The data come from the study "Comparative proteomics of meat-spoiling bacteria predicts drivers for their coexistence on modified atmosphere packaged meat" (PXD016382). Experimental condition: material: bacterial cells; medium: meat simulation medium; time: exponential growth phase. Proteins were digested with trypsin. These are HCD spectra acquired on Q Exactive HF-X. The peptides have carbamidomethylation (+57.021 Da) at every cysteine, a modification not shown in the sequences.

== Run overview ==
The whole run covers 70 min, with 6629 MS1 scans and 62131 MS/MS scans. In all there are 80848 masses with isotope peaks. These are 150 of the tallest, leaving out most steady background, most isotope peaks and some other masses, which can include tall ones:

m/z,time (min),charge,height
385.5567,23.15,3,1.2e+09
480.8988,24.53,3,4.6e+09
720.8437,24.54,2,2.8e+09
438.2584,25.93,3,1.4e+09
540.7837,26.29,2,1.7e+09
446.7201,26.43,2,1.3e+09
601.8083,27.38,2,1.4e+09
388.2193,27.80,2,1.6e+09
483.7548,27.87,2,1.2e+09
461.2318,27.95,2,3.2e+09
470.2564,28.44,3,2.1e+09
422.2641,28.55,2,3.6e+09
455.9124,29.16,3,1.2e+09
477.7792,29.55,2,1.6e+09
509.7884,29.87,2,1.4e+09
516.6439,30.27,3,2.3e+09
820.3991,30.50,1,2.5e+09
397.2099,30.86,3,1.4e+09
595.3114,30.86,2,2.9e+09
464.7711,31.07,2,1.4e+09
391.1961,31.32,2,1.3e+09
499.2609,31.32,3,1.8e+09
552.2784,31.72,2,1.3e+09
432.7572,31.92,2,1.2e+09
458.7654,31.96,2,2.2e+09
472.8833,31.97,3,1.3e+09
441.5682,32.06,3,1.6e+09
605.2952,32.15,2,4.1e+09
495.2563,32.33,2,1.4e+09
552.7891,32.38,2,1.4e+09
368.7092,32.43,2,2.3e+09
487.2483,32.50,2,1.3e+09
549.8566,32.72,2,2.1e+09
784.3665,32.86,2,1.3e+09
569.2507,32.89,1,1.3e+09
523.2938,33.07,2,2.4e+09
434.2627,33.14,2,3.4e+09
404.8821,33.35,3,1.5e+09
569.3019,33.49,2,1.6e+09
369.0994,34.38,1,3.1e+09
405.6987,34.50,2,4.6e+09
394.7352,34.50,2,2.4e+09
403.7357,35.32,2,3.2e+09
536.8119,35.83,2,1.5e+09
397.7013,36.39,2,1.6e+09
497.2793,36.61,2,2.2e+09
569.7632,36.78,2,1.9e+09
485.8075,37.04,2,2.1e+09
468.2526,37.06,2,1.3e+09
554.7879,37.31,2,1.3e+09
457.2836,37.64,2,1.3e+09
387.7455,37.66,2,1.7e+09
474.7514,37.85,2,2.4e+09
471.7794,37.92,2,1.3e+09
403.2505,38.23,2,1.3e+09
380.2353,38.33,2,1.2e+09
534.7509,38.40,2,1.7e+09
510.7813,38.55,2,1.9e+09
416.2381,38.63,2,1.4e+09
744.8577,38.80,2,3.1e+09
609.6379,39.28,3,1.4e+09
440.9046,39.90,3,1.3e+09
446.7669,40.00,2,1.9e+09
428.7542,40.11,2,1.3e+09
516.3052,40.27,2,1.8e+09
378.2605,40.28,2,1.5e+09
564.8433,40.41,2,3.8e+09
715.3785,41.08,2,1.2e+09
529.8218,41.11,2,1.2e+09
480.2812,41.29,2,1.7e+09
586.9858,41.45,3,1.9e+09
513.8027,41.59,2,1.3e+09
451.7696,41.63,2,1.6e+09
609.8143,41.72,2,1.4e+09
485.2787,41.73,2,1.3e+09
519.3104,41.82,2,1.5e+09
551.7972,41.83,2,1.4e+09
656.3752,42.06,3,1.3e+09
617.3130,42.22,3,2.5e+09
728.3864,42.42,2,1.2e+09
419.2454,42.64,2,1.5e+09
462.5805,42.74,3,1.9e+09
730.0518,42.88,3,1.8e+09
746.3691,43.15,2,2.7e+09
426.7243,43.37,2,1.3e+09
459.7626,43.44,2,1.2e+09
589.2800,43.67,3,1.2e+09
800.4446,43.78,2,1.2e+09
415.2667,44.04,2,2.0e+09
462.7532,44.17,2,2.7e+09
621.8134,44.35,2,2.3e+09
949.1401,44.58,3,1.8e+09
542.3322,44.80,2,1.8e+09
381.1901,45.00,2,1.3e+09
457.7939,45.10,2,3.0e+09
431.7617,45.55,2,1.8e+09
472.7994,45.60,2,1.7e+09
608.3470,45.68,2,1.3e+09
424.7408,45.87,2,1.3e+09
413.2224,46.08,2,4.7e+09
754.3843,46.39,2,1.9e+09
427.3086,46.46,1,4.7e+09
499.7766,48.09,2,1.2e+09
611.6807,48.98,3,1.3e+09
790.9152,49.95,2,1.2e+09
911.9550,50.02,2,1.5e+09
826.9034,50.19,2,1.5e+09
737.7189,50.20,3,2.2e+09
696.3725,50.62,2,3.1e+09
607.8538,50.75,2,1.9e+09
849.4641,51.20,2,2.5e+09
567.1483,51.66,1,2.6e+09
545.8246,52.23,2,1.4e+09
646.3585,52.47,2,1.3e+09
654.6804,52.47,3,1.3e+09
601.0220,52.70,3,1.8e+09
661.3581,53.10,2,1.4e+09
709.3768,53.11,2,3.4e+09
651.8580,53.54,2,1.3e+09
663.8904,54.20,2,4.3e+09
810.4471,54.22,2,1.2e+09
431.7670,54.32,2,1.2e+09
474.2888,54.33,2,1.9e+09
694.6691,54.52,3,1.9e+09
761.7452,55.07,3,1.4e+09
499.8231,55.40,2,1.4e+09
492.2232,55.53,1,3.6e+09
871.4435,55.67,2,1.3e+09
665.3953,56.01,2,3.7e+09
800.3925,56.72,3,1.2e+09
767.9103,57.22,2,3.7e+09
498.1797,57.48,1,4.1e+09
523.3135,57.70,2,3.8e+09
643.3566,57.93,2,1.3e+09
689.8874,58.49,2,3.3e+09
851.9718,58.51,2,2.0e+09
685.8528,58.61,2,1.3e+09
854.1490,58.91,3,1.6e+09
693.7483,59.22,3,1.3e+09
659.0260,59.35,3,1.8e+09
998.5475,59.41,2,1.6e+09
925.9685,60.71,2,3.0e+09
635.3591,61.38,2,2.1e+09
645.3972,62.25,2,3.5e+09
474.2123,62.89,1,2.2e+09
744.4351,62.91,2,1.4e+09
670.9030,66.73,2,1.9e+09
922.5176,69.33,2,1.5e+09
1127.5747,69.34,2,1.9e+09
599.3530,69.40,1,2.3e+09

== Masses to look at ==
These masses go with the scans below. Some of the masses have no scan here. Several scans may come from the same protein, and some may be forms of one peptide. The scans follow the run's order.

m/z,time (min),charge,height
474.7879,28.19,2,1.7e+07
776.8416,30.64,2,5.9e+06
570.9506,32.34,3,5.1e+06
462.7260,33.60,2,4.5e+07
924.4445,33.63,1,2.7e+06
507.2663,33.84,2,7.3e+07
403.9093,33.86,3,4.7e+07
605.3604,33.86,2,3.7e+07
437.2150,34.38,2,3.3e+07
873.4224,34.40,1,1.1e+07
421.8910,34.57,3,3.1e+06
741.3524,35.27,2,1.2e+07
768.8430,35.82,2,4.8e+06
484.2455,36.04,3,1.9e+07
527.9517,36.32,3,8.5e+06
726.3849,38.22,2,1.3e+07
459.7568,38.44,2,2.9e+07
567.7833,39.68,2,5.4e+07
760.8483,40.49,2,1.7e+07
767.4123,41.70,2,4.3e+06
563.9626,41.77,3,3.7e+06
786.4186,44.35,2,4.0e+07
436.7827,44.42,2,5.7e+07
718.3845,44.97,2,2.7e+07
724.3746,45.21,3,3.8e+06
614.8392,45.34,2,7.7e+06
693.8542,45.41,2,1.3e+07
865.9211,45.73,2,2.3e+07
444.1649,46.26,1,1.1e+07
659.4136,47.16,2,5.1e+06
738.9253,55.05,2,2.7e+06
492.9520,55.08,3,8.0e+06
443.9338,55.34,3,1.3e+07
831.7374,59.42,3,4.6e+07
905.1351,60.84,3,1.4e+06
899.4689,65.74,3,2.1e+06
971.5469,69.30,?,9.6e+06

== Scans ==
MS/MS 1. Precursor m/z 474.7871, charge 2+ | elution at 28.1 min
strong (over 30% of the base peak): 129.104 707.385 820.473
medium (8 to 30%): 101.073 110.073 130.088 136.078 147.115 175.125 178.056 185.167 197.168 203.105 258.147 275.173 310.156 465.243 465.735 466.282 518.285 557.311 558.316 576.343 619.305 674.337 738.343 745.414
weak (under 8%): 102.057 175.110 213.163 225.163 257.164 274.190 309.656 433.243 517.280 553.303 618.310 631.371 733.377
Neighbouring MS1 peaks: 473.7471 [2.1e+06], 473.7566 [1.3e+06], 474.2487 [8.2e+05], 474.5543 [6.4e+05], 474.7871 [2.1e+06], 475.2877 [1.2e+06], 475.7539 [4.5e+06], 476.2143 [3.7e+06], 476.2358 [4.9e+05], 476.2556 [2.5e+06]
Fragment ions:
101.073,immonium Q
129.104,y1-H2O
130.088,y1-NH3
147.115,y1
225.163,b2-NH3
257.164,y2-H2O
258.147,y2-NH3
275.173,y2
576.343,y5
707.385,y6
820.473,y7
Rank 1: KLMSTIQK (prob. 99%)
Source protein: P-type Ca(2+) transporter (RAK27_10050, A0AAW9K9P9)

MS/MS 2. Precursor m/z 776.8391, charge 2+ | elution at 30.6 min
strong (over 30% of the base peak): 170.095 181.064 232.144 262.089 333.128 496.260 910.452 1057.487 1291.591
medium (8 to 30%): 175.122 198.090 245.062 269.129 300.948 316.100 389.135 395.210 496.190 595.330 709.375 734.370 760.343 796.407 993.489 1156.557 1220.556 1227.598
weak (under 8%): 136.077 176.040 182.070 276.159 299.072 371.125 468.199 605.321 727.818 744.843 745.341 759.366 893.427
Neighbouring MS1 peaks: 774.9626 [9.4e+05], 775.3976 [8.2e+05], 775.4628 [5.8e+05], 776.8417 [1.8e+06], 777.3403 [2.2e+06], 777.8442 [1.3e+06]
Fragment ions:
136.077,immonium Y
175.122,y1
198.090,b2-CH4SO
232.144,y2
245.062,b2-NH3
262.089,b2
269.129,b3-CH4SO
316.100,b3-NH3
333.128,b3
395.210,y3
468.199,a4
496.190,b4
496.260,y4
595.330,y5
709.375,y6
744.843,prec-CH4SO(2+)
745.341,prec-CH4SO(2+) iso1
796.407,y7
893.427,y8-NH3
910.452,y8
993.489,y9-CH4SO
1057.487,y9
1156.557,y10-CH4SO
1220.556,y10
1227.598,y11-CH4SO
1291.591,y11
Rank 1: NM[+15.9949]AYM[+15.9949]NSNVTYGR (prob. 99%)
Source protein: P-type Ca(2+) transporter (RAK27_10050, A0AAW9K9P9)

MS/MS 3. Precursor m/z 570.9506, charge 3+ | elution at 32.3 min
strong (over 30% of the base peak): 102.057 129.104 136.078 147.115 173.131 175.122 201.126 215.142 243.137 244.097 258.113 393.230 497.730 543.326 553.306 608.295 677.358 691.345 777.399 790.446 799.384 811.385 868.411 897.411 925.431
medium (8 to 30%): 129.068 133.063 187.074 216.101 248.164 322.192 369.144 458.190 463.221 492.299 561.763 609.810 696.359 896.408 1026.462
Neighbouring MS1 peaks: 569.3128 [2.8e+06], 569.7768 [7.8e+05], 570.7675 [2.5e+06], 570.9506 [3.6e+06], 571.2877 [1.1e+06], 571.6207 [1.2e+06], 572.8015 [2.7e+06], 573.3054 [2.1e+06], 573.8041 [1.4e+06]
Fragment ions:
102.057,immonium E
129.104,y1-H2O
136.078,immonium Y
147.115,y1
173.131,a2
201.126,b2
248.164,y2
609.810,y11(2+)
677.358,y6
691.345,y12(2+)
790.446,y7
799.384,y14(2+)
Rank 1: LSEYGENQLDEGKTK (prob. 99%)
Source protein: P-type Ca(2+) transporter (RAK27_10050, A0AAW9K9P9)

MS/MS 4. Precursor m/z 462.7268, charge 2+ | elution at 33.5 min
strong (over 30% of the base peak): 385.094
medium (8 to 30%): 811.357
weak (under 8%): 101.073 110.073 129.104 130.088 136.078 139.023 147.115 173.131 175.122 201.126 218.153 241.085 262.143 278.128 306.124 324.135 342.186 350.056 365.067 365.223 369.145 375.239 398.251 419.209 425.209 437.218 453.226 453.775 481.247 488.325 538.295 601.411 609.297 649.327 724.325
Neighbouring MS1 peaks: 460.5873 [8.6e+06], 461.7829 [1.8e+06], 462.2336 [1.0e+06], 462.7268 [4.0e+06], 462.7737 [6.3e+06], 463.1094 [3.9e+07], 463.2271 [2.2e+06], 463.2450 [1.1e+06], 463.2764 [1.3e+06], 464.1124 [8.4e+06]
Fragment ions:
129.104,y1-H2O
130.088,y1-NH3
147.115,y1
173.131,a2
201.126,b2
218.153,y2
365.223,y3
609.297,y5
724.325,y6
811.357,y7
Rank 1: ISDEDFAK (prob. 90%)
Source protein: P-type Ca(2+) transporter (RAK27_10050, A0AAW9K9P9)

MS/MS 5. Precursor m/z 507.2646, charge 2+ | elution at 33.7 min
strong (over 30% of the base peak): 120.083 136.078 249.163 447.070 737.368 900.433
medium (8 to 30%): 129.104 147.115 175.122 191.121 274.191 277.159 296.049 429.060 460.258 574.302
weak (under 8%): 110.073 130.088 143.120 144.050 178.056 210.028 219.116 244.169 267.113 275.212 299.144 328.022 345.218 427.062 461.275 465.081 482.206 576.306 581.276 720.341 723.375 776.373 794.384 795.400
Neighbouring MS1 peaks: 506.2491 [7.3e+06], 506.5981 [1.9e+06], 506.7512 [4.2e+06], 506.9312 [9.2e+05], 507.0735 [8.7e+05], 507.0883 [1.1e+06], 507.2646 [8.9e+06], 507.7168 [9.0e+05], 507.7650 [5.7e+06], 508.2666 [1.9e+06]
Fragment ions:
136.078,immonium Y
175.122,y1
249.163,a2
274.191,y2
277.159,b2
460.258,y4
574.302,y5
720.341,y6-NH3
737.368,y6
900.433,y7
Rank 1: IYYNGEVR (prob. 99%)
Source protein: P-type Ca(2+) transporter (RAK27_10050, A0AAW9K9P9)
Another precursor seems to contribute: SQHEVLTFDADKK (3+), giving y1 147.115, y2 275.212, y4 461.275, b4 482.206, y5 576.306, b5 581.276, y6 723.375

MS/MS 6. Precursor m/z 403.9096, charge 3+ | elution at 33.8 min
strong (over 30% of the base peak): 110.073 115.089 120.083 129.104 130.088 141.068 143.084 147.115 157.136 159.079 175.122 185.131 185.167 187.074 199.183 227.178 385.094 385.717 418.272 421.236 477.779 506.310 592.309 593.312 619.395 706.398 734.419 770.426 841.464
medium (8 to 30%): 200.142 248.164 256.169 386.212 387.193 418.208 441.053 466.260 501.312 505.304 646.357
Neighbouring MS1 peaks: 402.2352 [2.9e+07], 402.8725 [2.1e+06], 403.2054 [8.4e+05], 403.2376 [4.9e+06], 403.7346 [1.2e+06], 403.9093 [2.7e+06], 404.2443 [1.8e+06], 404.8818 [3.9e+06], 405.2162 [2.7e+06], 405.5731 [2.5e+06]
Fragment ions:
110.073,immonium H
115.089,a2
129.104,y1-H2O
130.088,y1-NH3
143.084,b2
147.115,y1
200.142,y2-H2O
256.169,b3
385.717,y7(2+)
418.272,y4
421.236,y8(2+)
477.779,y9(2+)
770.426,y7
841.464,y8
Rank 1: AAILATNHSLAK (prob. 99%)
Source protein: P-type Ca(2+) transporter (RAK27_10050, A0AAW9K9P9)

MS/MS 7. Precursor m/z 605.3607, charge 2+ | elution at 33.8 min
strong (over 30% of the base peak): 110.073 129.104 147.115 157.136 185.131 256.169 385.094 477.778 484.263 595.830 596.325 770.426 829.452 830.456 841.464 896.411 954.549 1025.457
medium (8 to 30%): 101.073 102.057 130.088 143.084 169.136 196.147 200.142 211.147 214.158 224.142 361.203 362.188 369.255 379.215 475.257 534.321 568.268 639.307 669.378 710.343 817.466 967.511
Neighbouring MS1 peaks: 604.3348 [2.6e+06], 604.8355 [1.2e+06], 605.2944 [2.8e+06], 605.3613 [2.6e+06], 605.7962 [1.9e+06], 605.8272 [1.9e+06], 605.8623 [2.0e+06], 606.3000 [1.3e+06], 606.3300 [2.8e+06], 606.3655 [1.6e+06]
The same neutral mass as scan 6, in a different charge state and at about the same time. The peaks in common include scan 6's b2, b3, y1, y7, y8 and y9(2+).
Fragment ions:
110.073,immonium H
129.104,y1-H2O
130.088,y1-NH3
143.084,b2
147.115,y1
200.142,y2-H2O
256.169,b3
369.255,b4
477.778,y9(2+)
534.321,y10(2+)
669.378,y6
770.426,y7
841.464,y8
954.549,y9
Rank 1: AAILATNHSLAK (prob. 99%)
Source protein: P-type Ca(2+) transporter (RAK27_10050, A0AAW9K9P9)
Another precursor seems to contribute: ALEGEAAYEEK (2+), giving b2 185.131, y4 568.268, y5 639.307, y6 710.343, y8 896.411, y9 1025.457

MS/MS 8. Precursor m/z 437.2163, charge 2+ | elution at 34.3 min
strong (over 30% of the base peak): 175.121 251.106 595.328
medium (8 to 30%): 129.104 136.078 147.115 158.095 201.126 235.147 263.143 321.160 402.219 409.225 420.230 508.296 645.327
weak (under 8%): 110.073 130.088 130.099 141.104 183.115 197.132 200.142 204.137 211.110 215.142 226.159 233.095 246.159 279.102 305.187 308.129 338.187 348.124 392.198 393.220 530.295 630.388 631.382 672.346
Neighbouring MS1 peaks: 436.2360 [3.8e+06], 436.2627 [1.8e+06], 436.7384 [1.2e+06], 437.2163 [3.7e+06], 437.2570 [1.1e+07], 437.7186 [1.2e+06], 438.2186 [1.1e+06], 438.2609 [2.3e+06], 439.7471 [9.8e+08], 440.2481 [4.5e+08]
Fragment ions:
136.078,immonium Y
158.095,y1-NH3
175.121,y1
235.147,VY-CO internal
246.159,y2
251.106,a2
263.143,VY internal
279.102,b2
348.124,b3-H2O
392.198,y3-NH3
409.225,y3
508.296,y4
595.328,y5
Rank 1: DYSVYAR (prob. 99%)
Source protein: P-type Ca(2+) transporter (RAK27_10050, A0AAW9K9P9)

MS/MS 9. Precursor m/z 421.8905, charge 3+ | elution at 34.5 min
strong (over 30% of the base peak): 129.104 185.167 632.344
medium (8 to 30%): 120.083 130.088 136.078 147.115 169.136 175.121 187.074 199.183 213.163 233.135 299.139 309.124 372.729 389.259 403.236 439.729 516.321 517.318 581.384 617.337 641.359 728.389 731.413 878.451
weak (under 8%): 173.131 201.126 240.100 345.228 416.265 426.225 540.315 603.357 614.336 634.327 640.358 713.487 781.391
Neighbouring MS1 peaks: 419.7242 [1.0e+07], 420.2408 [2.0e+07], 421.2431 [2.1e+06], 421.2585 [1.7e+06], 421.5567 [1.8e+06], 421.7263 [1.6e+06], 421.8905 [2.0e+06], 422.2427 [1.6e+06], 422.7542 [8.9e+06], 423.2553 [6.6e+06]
Fragment ions:
120.083,immonium F
129.104,a2
130.088,y1-NH3
147.115,y1
439.729,y7(2+)
634.327,y5
781.391,y6
878.451,y7
Rank 1: VGEVPFDSERK picked at isotope +1 (prob. 85%)
Source protein: P-type Ca(2+) transporter (RAK27_10050, A0AAW9K9P9)

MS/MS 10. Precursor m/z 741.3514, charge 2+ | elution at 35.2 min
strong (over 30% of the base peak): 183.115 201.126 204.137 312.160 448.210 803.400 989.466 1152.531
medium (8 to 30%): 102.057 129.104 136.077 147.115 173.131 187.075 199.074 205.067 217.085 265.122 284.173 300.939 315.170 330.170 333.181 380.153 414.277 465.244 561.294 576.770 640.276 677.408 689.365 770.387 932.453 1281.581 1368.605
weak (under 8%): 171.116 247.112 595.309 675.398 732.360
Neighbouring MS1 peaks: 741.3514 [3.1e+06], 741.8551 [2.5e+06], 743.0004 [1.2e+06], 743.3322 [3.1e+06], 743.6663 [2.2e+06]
Against scan 3, this peptide measures about 229.14 Da lighter. The peaks in common include that scan's b2 and y1. Shifted by that mass, divided by the ion's charge: scan 3's y6 to 448.210 (y4 here), y7 to 561.294 (y5 here), y12(2+) to 576.770 (y10(2+) here).
Fragment ions:
102.057,immonium E
129.104,y1-H2O
136.077,immonium Y
147.115,y1
173.131,a2
183.115,b2-H2O
187.075,GE internal
199.074,SE-H2O internal
201.126,b2
204.137,y2
217.085,SE internal
312.160,b3-H2O
315.170,y3-H2O
330.170,b3
333.181,y3
380.153,SEY internal
448.210,y4
561.294,y5
576.770,y10(2+)
803.400,y7
989.466,y9
1152.531,y10
1281.581,y11
1368.605,y12
Rank 1: LSEYGENQLDEGK (prob. 99%)
Source protein: P-type Ca(2+) transporter (RAK27_10050, A0AAW9K9P9)

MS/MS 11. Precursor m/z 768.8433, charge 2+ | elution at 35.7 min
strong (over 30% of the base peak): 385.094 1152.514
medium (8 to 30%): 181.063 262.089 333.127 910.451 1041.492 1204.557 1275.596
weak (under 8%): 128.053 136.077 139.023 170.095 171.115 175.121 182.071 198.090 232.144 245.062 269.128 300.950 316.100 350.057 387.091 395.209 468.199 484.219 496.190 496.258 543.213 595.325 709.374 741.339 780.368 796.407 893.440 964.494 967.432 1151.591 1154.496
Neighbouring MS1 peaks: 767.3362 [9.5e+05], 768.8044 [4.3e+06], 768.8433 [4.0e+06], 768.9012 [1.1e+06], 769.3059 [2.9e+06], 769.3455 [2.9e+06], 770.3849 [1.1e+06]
Against scan 2, this peptide measures about 15.99 Da lighter. Recurring here: scan 2's y1, y2, y3, y4, y5, y6, y7 and y8. Shifted by that mass: that scan's y9 to 1041.492, y10 to 1204.557, y11 to 1275.596.
Fragment ions:
136.077,immonium Y
175.121,y1
198.090,b2-CH4SO
232.144,y2
245.062,b2-NH3
262.089,b2
269.128,b3-CH4SO
316.100,b3-NH3
333.127,b3
395.209,y3
468.199,a4
496.190,b4
496.258,y4
595.325,y5
709.374,y6
796.407,y7
910.451,y8
1041.492,y9
1204.557,y10
1275.596,y11
Rank 1: NM[+15.9949]AYMNSNVTYGR (prob. 99%)
Source protein: P-type Ca(2+) transporter (RAK27_10050, A0AAW9K9P9)

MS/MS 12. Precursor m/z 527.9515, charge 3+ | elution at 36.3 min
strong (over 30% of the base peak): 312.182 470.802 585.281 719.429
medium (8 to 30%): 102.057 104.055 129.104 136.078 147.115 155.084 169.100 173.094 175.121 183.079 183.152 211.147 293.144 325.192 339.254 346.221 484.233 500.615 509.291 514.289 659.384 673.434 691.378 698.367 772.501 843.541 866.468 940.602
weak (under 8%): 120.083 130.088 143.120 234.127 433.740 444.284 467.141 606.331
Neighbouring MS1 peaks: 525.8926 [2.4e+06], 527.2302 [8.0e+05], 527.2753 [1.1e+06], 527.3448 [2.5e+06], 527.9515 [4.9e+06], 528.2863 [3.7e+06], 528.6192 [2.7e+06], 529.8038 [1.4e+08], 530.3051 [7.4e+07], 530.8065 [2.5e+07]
Fragment ions:
102.057,a1
104.055,immonium M
173.094,a2
175.121,y1
183.079,b2-H2O
183.152,PI-CO internal
211.147,PI internal
293.144,y5(2+)
312.182,y2
433.740,b8-H2O(2+)
484.233,y4
509.291,b5-H2O
514.289,RPIM[+15.9949] internal
585.281,y5
606.331,y10(2+)
659.384,y12-CH4SO(2+)
691.378,y12(2+)
698.367,y6
719.429,b7-H2O
866.468,b8-H2O
Rank 1: EAGIRPIM[+15.9949]ITGDHR (prob. 99%)
Source protein: P-type Ca(2+) transporter (RAK27_10050, A0AAW9K9P9)

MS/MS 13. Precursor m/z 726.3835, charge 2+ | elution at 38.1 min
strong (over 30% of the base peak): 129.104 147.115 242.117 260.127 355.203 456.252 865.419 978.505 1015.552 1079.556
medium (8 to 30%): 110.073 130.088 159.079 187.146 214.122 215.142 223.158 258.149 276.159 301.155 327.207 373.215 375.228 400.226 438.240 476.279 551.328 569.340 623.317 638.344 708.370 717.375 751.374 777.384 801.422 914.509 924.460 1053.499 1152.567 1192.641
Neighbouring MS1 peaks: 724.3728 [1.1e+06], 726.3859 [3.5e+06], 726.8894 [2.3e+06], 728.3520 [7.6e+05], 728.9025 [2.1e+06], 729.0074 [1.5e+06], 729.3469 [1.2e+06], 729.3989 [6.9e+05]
Fragment ions:
129.104,y1-H2O
130.088,y1-NH3
147.115,y1
159.079,b2
187.146,TL-CO internal
215.142,TL internal
242.117,b3-H2O
258.149,y2-H2O
260.127,b3
276.159,y2
355.203,b4-H2O
373.215,b4
375.228,y3
456.252,b5-H2O
476.279,y4
569.340,b6-H2O
623.317,y5
638.344,y11-H2O(2+)
717.375,prec-H2O(2+)
751.374,y6
801.422,y7-CH4SO
865.419,y7
914.509,y8-CH4SO
978.505,y8
1015.552,y9-CH4SO
1079.556,y9
1192.641,y10
Rank 1: TGTLTLNQM[+15.9949]TVEK (prob. 99%)
Source protein: P-type Ca(2+) transporter (RAK27_10050, A0AAW9K9P9)
Another precursor seems to contribute: DGKVEFTTGDVER (2+), giving b3 301.155, b4 400.226, b7 777.384, y8 924.460, y9 1053.499, y10 1152.567

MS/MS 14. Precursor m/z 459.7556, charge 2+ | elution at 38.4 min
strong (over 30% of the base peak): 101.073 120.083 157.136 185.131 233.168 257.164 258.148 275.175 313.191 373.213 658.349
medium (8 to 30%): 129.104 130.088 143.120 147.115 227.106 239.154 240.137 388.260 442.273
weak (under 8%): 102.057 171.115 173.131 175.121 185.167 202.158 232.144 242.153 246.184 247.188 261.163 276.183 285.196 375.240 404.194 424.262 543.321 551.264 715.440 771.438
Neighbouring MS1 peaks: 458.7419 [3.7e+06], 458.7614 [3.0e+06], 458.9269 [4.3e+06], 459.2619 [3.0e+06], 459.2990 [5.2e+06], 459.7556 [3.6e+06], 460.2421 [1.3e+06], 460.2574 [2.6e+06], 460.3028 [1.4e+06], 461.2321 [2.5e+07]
Fragment ions:
102.057,immonium E
120.083,immonium F
129.104,y1-H2O
130.088,y1-NH3
143.120,AV-CO internal
147.115,y1
171.115,AV internal
227.106,PE internal
233.168,a2
258.148,y2-H2O
261.163,b2
373.213,y3
543.321,y5
658.349,y6
771.438,y7
Rank 1: FIDAVPEK (prob. 99%)
Source protein: P-type Ca(2+) transporter (RAK27_10050, A0AAW9K9P9)

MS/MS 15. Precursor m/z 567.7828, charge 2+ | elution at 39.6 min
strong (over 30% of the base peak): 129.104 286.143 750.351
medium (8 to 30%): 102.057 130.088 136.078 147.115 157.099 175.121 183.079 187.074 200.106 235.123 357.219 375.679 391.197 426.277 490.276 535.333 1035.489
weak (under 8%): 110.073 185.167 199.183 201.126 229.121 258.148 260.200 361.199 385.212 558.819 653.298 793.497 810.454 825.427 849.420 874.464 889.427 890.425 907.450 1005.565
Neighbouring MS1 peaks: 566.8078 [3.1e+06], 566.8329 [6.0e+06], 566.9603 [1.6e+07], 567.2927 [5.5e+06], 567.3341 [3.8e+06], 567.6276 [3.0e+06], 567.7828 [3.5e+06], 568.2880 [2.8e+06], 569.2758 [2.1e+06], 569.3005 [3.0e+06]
Fragment ions:
102.057,immonium E
129.104,a2
157.099,b2
175.121,y1
187.074,GE internal
201.126,EV-CO internal
229.121,EV internal
258.148,a3
286.143,b3
357.219,a4
375.679,y6(2+)
385.212,b4
391.197,y3
653.298,y5
750.351,y6
849.420,y7
1035.489,y9
Rank 1: VGEVPFDSER (prob. 99%)
Source protein: P-type Ca(2+) transporter (RAK27_10050, A0AAW9K9P9)

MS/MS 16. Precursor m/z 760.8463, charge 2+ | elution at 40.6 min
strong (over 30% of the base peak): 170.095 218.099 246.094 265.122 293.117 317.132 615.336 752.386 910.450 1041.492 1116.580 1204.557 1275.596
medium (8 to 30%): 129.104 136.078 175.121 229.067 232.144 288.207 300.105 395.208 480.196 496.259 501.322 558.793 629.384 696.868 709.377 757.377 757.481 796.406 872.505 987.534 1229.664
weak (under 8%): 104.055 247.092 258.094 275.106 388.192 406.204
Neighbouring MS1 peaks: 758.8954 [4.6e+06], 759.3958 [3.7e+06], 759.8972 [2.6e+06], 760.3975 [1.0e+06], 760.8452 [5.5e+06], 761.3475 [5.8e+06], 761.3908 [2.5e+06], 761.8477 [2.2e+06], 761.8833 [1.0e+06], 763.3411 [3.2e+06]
Compared with scan 11, this peptide measures about 15.99 Da lighter. Recurring here: scan 11's y3, y4, y6, y7, y8, y9, y10 and y11. Moved by the same mass: that scan's b2 to 246.094, b3 to 317.132, b4 to 480.196.
Fragment ions:
104.055,immonium M
136.078,immonium Y
175.121,y1
218.099,a2
229.067,b2-NH3
232.144,y2
246.094,b2
265.122,TY internal
300.105,b3-NH3
317.132,b3
395.208,y3
480.196,b4
496.259,y4
709.377,y6
796.406,y7
910.450,y8
1041.492,y9
1204.557,y10
1275.596,y11
Rank 1: NMAYMNSNVTYGR (prob. 99%)
Source protein: P-type Ca(2+) transporter (RAK27_10050, A0AAW9K9P9)

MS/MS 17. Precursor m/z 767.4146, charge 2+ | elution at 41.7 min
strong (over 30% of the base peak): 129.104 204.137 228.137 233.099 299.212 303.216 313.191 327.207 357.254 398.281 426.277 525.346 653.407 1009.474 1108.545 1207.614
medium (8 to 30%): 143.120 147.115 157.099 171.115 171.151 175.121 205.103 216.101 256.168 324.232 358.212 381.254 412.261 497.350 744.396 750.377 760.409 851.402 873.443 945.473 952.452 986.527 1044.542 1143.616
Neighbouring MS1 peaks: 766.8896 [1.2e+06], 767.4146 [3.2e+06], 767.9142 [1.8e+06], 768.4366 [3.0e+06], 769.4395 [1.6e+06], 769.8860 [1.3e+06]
Fragment ions:
129.104,y1-H2O
143.120,a2
147.115,y1
157.099,GV internal
171.115,b2
204.137,y2
216.101,NT internal
228.137,b3
256.168,GVV internal
299.212,a4
327.207,b4
398.281,a5
426.277,b5
497.350,a6
525.346,b6
851.402,y8
945.473,y10-CH4SO
952.452,y9
1009.474,y10
1044.542,y11-CH4SO
1108.545,y11
1143.616,y12-CH4SO
1207.614,y12
Rank 1: GIGVVVGTGM[+15.9949]NTEVGK (prob. 99%)
Source protein: P-type Ca(2+) transporter (RAK27_10050, A0AAW9K9P9)

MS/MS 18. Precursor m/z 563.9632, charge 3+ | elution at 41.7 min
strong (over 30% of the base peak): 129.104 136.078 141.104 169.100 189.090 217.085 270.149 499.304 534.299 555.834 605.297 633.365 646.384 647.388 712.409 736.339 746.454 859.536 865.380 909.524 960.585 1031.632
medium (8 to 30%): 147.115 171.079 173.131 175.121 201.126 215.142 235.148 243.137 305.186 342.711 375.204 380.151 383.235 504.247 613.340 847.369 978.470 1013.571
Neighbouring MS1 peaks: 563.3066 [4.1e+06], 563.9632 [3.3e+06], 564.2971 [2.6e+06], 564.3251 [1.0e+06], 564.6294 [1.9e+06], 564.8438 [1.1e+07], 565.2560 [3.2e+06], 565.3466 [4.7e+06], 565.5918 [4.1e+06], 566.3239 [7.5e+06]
Fragment ions:
175.121,y1
201.126,a2
375.204,y3
504.247,y4
605.297,y5
613.340,b6
712.409,b7
736.339,y6
847.369,y7-H2O
865.380,y7
978.470,y8
Rank 1: IDKAGQVIEMTEAER (prob. 99%)
Source protein: P-type Ca(2+) transporter (RAK27_10050, A0AAW9K9P9)

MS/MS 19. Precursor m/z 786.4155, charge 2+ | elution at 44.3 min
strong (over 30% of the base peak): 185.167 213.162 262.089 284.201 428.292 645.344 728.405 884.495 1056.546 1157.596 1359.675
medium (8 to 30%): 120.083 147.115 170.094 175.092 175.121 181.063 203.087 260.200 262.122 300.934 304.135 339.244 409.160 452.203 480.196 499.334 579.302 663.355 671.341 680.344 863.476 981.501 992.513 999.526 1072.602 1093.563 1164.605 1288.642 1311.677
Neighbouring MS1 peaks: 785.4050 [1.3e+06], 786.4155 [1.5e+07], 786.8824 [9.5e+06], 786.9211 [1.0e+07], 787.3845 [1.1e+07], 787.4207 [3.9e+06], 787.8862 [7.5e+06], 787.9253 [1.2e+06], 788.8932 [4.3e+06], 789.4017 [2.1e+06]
Fragment ions:
147.115,y1
175.092,AM-CO internal
185.167,a2
203.087,AM internal
213.162,b2
260.200,y2
284.201,b3
304.135,AMT internal
428.292,y4
499.334,y5
579.302,y12(2+)
671.341,y14-H2O(2+)
680.344,y14(2+)
728.405,y7
884.495,y9
999.526,y10
1056.546,y11
1157.596,y12
1288.642,y13
1359.675,y14
Rank 1: IVAMTGDGVNDAPALK (prob. 90%)
Source protein: P-type Ca(2+) transporter (RAK27_10050, A0AAW9K9P9)

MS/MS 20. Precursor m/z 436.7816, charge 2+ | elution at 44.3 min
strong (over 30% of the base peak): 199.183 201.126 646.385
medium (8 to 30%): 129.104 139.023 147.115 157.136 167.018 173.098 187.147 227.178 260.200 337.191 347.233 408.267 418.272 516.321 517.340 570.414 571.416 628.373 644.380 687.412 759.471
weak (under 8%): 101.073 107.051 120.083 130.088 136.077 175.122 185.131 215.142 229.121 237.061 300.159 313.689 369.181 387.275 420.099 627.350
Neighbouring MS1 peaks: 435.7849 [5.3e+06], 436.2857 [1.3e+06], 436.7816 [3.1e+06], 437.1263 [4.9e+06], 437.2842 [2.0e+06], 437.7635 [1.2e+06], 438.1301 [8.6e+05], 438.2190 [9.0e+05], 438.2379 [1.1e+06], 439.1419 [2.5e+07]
Fragment ions:
129.104,y1-H2O
130.088,y1-NH3
147.115,y1
199.183,a2
201.126,y4-NH3(2+)
227.178,b2
229.121,EV internal
260.200,y2
300.159,EVA internal
347.233,y3
418.272,y4
517.340,y5
628.373,y6-H2O
646.385,y6
759.471,y7
Rank 1: LIEVASLK (prob. 99%)
Source protein: P-type Ca(2+) transporter (RAK27_10050, A0AAW9K9P9)

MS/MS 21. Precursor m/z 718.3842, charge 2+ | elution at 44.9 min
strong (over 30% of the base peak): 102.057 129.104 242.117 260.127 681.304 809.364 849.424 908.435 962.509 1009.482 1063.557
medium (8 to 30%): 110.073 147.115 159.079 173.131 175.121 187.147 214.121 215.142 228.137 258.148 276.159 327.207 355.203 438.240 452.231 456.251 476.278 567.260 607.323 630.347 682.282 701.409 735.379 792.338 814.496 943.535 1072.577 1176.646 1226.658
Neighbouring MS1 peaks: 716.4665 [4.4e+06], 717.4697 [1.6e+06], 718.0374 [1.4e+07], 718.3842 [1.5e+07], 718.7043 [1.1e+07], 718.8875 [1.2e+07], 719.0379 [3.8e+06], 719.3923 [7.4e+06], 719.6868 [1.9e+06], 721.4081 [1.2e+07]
Compared with scan 13, this peptide measures about 16.00 Da lighter. The peaks in common include scan 13's b2, b3, y1, y2 and y4. Shifted by that mass: scan 13's y5 to 607.323, y6 to 735.379, y7 to 849.424, y8 to 962.509, y9 to 1063.557.
Fragment ions:
102.057,immonium E
129.104,y1-H2O
147.115,y1
159.079,b2
187.147,TL-CO internal
215.142,TL internal
228.137,LN internal
242.117,b3-H2O
258.148,y2-H2O
260.127,b3
276.159,y2
355.203,b4-H2O
456.251,b5-H2O
476.278,y4
607.323,y5
630.347,y11-H2O(2+)
735.379,y6
849.424,y7
962.509,y8
1063.557,y9
1176.646,y10
Rank 1: TGTLTLNQMTVEK (prob. 99%)
Source protein: P-type Ca(2+) transporter (RAK27_10050, A0AAW9K9P9)
Another precursor seems to contribute: KPYVVNIEEATVQNDNYR (3+), giving y1 175.121, y3 452.231, y4 567.260, y5 681.304, b6 701.409, y6 809.364, b7 814.496, y7 908.435, b8 943.535, y8 1009.482, b9 1072.577

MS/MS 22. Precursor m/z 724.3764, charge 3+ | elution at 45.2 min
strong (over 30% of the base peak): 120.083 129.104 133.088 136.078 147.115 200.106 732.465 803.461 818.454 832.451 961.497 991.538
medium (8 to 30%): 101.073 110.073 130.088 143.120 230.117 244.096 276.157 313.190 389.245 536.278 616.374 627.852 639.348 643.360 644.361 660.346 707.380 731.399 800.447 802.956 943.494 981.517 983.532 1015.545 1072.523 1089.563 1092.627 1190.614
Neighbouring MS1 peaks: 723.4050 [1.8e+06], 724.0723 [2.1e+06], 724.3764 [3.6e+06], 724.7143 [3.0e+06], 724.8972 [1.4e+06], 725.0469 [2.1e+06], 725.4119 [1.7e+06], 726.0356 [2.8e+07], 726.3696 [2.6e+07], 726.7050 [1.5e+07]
Fragment ions:
101.073,immonium Q
120.083,immonium F
129.104,y1-H2O
130.088,y1-NH3
136.078,immonium Y
147.115,y1
200.106,b2
230.117,TQ internal
244.096,DQ internal
276.157,y2
313.190,b3
389.245,y3
536.278,y9-H2O(2+)
616.374,y5
731.399,y6
800.447,b7-H2O
818.454,b7
832.451,y7
943.494,y8-H2O
961.497,y8
981.517,b8
1072.523,y9-NH3
1089.563,y9
1190.614,y10
Rank 1: AQLKETFYTQETDQVLEK (prob. 99%)
Source protein: P-type Ca(2+) transporter (RAK27_10050, A0AAW9K9P9)

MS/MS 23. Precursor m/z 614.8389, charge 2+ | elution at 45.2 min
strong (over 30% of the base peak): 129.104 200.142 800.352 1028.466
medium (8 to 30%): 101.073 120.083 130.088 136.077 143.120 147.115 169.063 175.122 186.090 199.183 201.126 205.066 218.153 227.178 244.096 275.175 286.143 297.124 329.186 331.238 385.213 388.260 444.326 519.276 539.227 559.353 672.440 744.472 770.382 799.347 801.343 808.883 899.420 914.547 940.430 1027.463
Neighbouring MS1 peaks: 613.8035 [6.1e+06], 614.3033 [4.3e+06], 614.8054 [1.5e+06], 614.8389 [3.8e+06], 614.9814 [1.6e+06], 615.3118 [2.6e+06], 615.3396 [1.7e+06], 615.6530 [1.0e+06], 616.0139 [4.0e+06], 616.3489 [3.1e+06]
Fragment ions:
101.073,immonium Q
129.104,y1-H2O
130.088,y1-NH3
147.115,y1
169.063,b2-H2O
200.142,y2-H2O
201.126,y2-NH3
218.153,y2
297.124,b3-H2O
331.238,y3
444.326,y4
539.227,b5-H2O
559.353,y5
672.440,y6
914.547,y8
Rank 1: EGQNQLDLLAK (prob. 99%)
Source protein: AI-2E family transporter (RAK27_10045, A0AAW9K5R2)

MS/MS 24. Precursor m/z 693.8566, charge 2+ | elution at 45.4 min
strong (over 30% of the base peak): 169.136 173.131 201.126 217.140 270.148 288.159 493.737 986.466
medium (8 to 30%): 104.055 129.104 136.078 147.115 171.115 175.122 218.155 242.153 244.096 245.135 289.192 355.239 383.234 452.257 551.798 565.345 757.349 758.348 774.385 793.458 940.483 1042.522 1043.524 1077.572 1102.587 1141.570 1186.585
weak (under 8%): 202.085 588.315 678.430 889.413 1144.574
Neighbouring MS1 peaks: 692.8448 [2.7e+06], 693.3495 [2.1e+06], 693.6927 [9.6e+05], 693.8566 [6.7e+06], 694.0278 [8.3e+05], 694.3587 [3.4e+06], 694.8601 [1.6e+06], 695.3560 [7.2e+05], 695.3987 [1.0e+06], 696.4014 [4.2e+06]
Fragment ions:
171.115,GI internal
173.131,a2
175.122,y1
201.126,b2
242.153,AGI internal
270.148,b3-H2O
288.159,b3
383.234,b4-H2O
493.737,y10(2+)
588.315,y6
774.385,y8
889.413,y9
986.466,y10
1186.585,y12
Rank 1: SLSLPDGEAGIGDR (prob. 99%)
Source protein: P-type Ca(2+) transporter (RAK27_10050, A0AAW9K9P9)

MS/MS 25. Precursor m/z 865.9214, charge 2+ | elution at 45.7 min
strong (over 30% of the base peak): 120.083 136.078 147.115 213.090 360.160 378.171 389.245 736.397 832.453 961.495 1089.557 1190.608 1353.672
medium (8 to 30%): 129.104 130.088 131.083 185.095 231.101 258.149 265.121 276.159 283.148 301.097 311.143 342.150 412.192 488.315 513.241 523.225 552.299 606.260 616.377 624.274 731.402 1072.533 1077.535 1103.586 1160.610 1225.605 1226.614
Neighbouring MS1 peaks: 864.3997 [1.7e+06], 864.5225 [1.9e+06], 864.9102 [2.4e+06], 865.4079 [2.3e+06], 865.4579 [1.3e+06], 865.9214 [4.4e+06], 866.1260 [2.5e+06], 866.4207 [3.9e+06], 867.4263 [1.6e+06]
Relative to scan 22, the neutral mass is about 440.28 Da lighter. Recurring here: that scan's y2, y3, y5, y6, y7, y8, y9 and y10. Moved by the same mass: scan 22's b7 to 378.171 (b3 here).
Fragment ions:
120.083,immonium F
129.104,y1-H2O
130.088,y1-NH3
136.078,immonium Y
147.115,y1
213.090,b2-H2O
231.101,b2
258.149,y2-H2O
265.121,YT internal
276.159,y2
283.148,FY-CO internal
311.143,FY internal
360.160,b3-H2O
378.171,b3
389.245,y3
412.192,TFY internal
488.315,y4
513.241,TFYT internal
523.225,b4-H2O
616.377,y5
624.274,b5-H2O
731.402,y6
832.453,y7
961.495,y8
1072.533,y9-NH3
1089.557,y9
1190.608,y10
1353.672,y11
Rank 1: ETFYTQETDQVLEK (prob. 99%)
Source protein: P-type Ca(2+) transporter (RAK27_10050, A0AAW9K9P9)

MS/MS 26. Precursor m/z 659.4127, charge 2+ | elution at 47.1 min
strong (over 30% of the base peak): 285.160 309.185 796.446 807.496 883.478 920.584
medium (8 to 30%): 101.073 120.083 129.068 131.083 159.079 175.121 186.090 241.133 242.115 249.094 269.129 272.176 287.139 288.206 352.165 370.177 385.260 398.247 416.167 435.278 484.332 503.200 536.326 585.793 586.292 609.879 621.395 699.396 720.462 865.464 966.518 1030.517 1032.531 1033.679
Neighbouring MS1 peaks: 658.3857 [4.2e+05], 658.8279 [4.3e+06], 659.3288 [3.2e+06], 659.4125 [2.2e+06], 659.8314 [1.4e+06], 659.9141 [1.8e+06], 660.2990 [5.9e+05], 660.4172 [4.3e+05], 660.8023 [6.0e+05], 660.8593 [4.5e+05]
Fragment ions: no ion series assigned
Rank 1: no reliable match

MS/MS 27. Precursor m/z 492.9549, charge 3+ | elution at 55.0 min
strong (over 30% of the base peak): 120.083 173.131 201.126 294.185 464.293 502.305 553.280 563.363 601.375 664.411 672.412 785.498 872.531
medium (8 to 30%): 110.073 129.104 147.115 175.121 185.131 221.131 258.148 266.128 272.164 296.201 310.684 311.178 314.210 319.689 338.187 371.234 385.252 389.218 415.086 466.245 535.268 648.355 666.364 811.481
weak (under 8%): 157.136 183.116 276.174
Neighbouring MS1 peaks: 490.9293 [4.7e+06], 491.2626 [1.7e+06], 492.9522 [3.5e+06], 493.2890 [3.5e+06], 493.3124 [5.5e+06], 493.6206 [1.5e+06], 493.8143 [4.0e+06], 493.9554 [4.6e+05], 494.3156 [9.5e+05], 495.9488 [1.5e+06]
Fragment ions:
110.073,immonium H
120.083,immonium F
129.104,y1-H2O
147.115,y1
173.131,a2
183.116,b2-H2O
201.126,b2
258.148,TVG internal
266.128,HQ internal
276.174,y2-H2O
294.185,y2
338.187,b3
371.234,TVGI internal
464.293,y4
466.245,b4
535.268,b5-H2O
553.280,b5
563.363,y5
648.355,b6-H2O
664.411,y6
666.364,b6
811.481,y7
Rank 1: SIHQSIFTVGIFK (prob. 90%)
Source protein: P-type Ca(2+) transporter (RAK27_10050, A0AAW9K9P9)
Another precursor seems to contribute: ISLAVLVDR (2+), giving y1 175.121, b3 314.210, b4 385.252, y3 389.218, y4 502.305, y5 601.375, y6 672.412, y7 785.498, y8 872.531

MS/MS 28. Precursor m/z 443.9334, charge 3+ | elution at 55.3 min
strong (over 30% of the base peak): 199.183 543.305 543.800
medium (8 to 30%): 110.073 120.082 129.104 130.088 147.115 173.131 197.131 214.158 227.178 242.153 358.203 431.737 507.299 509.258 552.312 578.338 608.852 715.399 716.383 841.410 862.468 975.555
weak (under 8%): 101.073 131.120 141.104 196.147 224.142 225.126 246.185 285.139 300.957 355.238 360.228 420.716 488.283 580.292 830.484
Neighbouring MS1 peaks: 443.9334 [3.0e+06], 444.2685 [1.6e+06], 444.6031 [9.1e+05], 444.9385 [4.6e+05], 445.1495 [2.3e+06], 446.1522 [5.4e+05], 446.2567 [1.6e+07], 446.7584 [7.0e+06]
Fragment ions:
101.073,immonium Q
110.073,immonium H
120.082,immonium F
129.104,y1-H2O
130.088,y1-NH3
147.115,y1
199.183,a2
214.158,IQ-CO internal
227.178,b2
242.153,IQ internal
246.185,y2
285.139,FH internal
355.238,b3
358.203,y6(2+)
360.228,y3
431.737,y7(2+)
488.283,y8(2+)
507.299,y4
543.800,y9-NH3(2+)
552.312,y9(2+)
578.338,y5
608.852,y10(2+)
715.399,y6
862.468,y7
975.555,y8
Rank 1: LIQLFHAFNVK (prob. 99%)
Source protein: P-type Ca(2+) transporter (RAK27_10050, A0AAW9K9P9)

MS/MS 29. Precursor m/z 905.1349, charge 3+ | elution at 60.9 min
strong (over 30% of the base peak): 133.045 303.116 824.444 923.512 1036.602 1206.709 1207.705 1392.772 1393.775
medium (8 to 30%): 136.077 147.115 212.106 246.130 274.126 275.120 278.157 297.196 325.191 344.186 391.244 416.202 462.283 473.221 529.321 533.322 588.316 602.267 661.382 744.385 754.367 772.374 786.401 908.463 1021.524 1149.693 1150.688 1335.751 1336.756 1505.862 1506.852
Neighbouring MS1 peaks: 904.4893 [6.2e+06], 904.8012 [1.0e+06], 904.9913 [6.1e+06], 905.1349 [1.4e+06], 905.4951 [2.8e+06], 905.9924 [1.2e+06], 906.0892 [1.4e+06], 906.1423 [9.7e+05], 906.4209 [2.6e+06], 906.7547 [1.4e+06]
Fragment ions: no ion series assigned
Rank 1: no confident match

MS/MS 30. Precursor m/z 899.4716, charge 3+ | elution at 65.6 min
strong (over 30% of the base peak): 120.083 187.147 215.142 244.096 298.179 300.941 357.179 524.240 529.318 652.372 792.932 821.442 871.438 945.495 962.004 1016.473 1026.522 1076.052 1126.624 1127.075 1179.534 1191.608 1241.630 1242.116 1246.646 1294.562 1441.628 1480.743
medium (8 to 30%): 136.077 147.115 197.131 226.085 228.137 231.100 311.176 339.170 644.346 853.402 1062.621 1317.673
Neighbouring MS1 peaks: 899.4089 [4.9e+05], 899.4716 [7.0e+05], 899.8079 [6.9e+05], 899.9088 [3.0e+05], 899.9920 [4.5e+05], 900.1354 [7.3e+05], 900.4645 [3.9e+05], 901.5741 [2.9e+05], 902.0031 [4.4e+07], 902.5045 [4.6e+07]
Fragment ions:
136.077,immonium Y
147.115,y1
187.147,a2
197.131,b2-H2O
215.142,b2
231.100,TE internal
298.179,b3-H2O
529.318,y4
644.346,y5
871.438,y7-NH3
945.495,y8
962.004,y17(2+)
1026.522,y18(2+)
1076.052,y19(2+)
1241.630,y22(2+)
1246.646,y11
1317.673,y12
1480.743,y13
Rank 1: LTTETVETDLIYAGMIGMIDPERK (prob. 90%)
Source protein: P-type Ca(2+) transporter (RAK27_10050, A0AAW9K9P9)
Another precursor seems to contribute: ENLFDYYESIFDDK (2+), giving b2 244.096, b3 357.179, y4 524.240, y7 853.402, y8 1016.473, y9 1179.534, y10 1294.562, y11 1441.628

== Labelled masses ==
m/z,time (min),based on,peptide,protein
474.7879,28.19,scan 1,KLMSTIQK,P-type Ca(2+) transporter (A0AAW9K9P9)
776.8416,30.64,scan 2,NM[+15.9949]AYM[+15.9949]NSNVTYGR,P-type Ca(2+) transporter (A0AAW9K9P9)
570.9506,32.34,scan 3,LSEYGENQLDEGKTK,P-type Ca(2+) transporter (A0AAW9K9P9)
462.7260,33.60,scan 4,ISDEDFAK,P-type Ca(2+) transporter (A0AAW9K9P9)
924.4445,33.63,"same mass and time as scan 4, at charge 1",ISDEDFAK,P-type Ca(2+) transporter (A0AAW9K9P9)
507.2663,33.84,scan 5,IYYNGEVR,P-type Ca(2+) transporter (A0AAW9K9P9)
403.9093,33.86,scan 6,AAILATNHSLAK,P-type Ca(2+) transporter (A0AAW9K9P9)
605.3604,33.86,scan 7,AAILATNHSLAK,P-type Ca(2+) transporter (A0AAW9K9P9)
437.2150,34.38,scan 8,DYSVYAR,P-type Ca(2+) transporter (A0AAW9K9P9)
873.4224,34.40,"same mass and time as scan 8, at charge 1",DYSVYAR,P-type Ca(2+) transporter (A0AAW9K9P9)
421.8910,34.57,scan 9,VGEVPFDSERK picked at isotope +1,P-type Ca(2+) transporter (A0AAW9K9P9)
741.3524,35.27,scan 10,LSEYGENQLDEGK,P-type Ca(2+) transporter (A0AAW9K9P9)
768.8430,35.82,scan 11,NM[+15.9949]AYMNSNVTYGR,P-type Ca(2+) transporter (A0AAW9K9P9)
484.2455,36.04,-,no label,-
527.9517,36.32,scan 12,EAGIRPIM[+15.9949]ITGDHR,P-type Ca(2+) transporter (A0AAW9K9P9)
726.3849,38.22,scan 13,TGTLTLNQM[+15.9949]TVEK,P-type Ca(2+) transporter (A0AAW9K9P9)
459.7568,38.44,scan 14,FIDAVPEK,P-type Ca(2+) transporter (A0AAW9K9P9)
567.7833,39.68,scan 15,VGEVPFDSER,P-type Ca(2+) transporter (A0AAW9K9P9)
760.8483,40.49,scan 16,NMAYMNSNVTYGR,P-type Ca(2+) transporter (A0AAW9K9P9)
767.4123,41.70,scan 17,GIGVVVGTGM[+15.9949]NTEVGK,P-type Ca(2+) transporter (A0AAW9K9P9)
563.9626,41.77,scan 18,IDKAGQVIEMTEAER,P-type Ca(2+) transporter (A0AAW9K9P9)
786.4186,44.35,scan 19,IVAMTGDGVNDAPALK,P-type Ca(2+) transporter (A0AAW9K9P9)
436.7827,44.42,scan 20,LIEVASLK,P-type Ca(2+) transporter (A0AAW9K9P9)
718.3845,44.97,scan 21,TGTLTLNQMTVEK,P-type Ca(2+) transporter (A0AAW9K9P9)
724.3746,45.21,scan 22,AQLKETFYTQETDQVLEK,P-type Ca(2+) transporter (A0AAW9K9P9)
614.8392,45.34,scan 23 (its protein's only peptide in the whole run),EGQNQLDLLAK,AI-2E family transporter (A0AAW9K5R2) (rests on one peptide)
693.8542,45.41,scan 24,SLSLPDGEAGIGDR,P-type Ca(2+) transporter (A0AAW9K9P9)
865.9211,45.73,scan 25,ETFYTQETDQVLEK,P-type Ca(2+) transporter (A0AAW9K9P9)
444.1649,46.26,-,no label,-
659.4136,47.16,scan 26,no label,-
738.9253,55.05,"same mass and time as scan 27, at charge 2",SIHQSIFTVGIFK,P-type Ca(2+) transporter (A0AAW9K9P9)
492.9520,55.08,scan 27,SIHQSIFTVGIFK,P-type Ca(2+) transporter (A0AAW9K9P9)
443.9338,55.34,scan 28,LIQLFHAFNVK,P-type Ca(2+) transporter (A0AAW9K9P9)
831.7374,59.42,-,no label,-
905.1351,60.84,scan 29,no label,-
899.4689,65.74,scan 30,LTTETVETDLIYAGMIGMIDPERK,P-type Ca(2+) transporter (A0AAW9K9P9)
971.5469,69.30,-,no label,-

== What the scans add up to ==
- Scans 1, 2, 3, 4, 5, 6, 7, 8, 9, 10, 11, 12, 13, 14, 15, 16, 17, 18, 19, 20, 21, 22, 24, 25, 27, 28 and 30: 23 peptides of P-type Ca(2+) transporter (RAK27_10050, A0AAW9K9P9). These scans cover residues 5-22, 39-53, 159-166, 182-195, 197-225, 334-354, 414-431, 455-481, 493-524, 535-548, 578-585, 589-595, 614-629 and 798-821 of its 888 residues.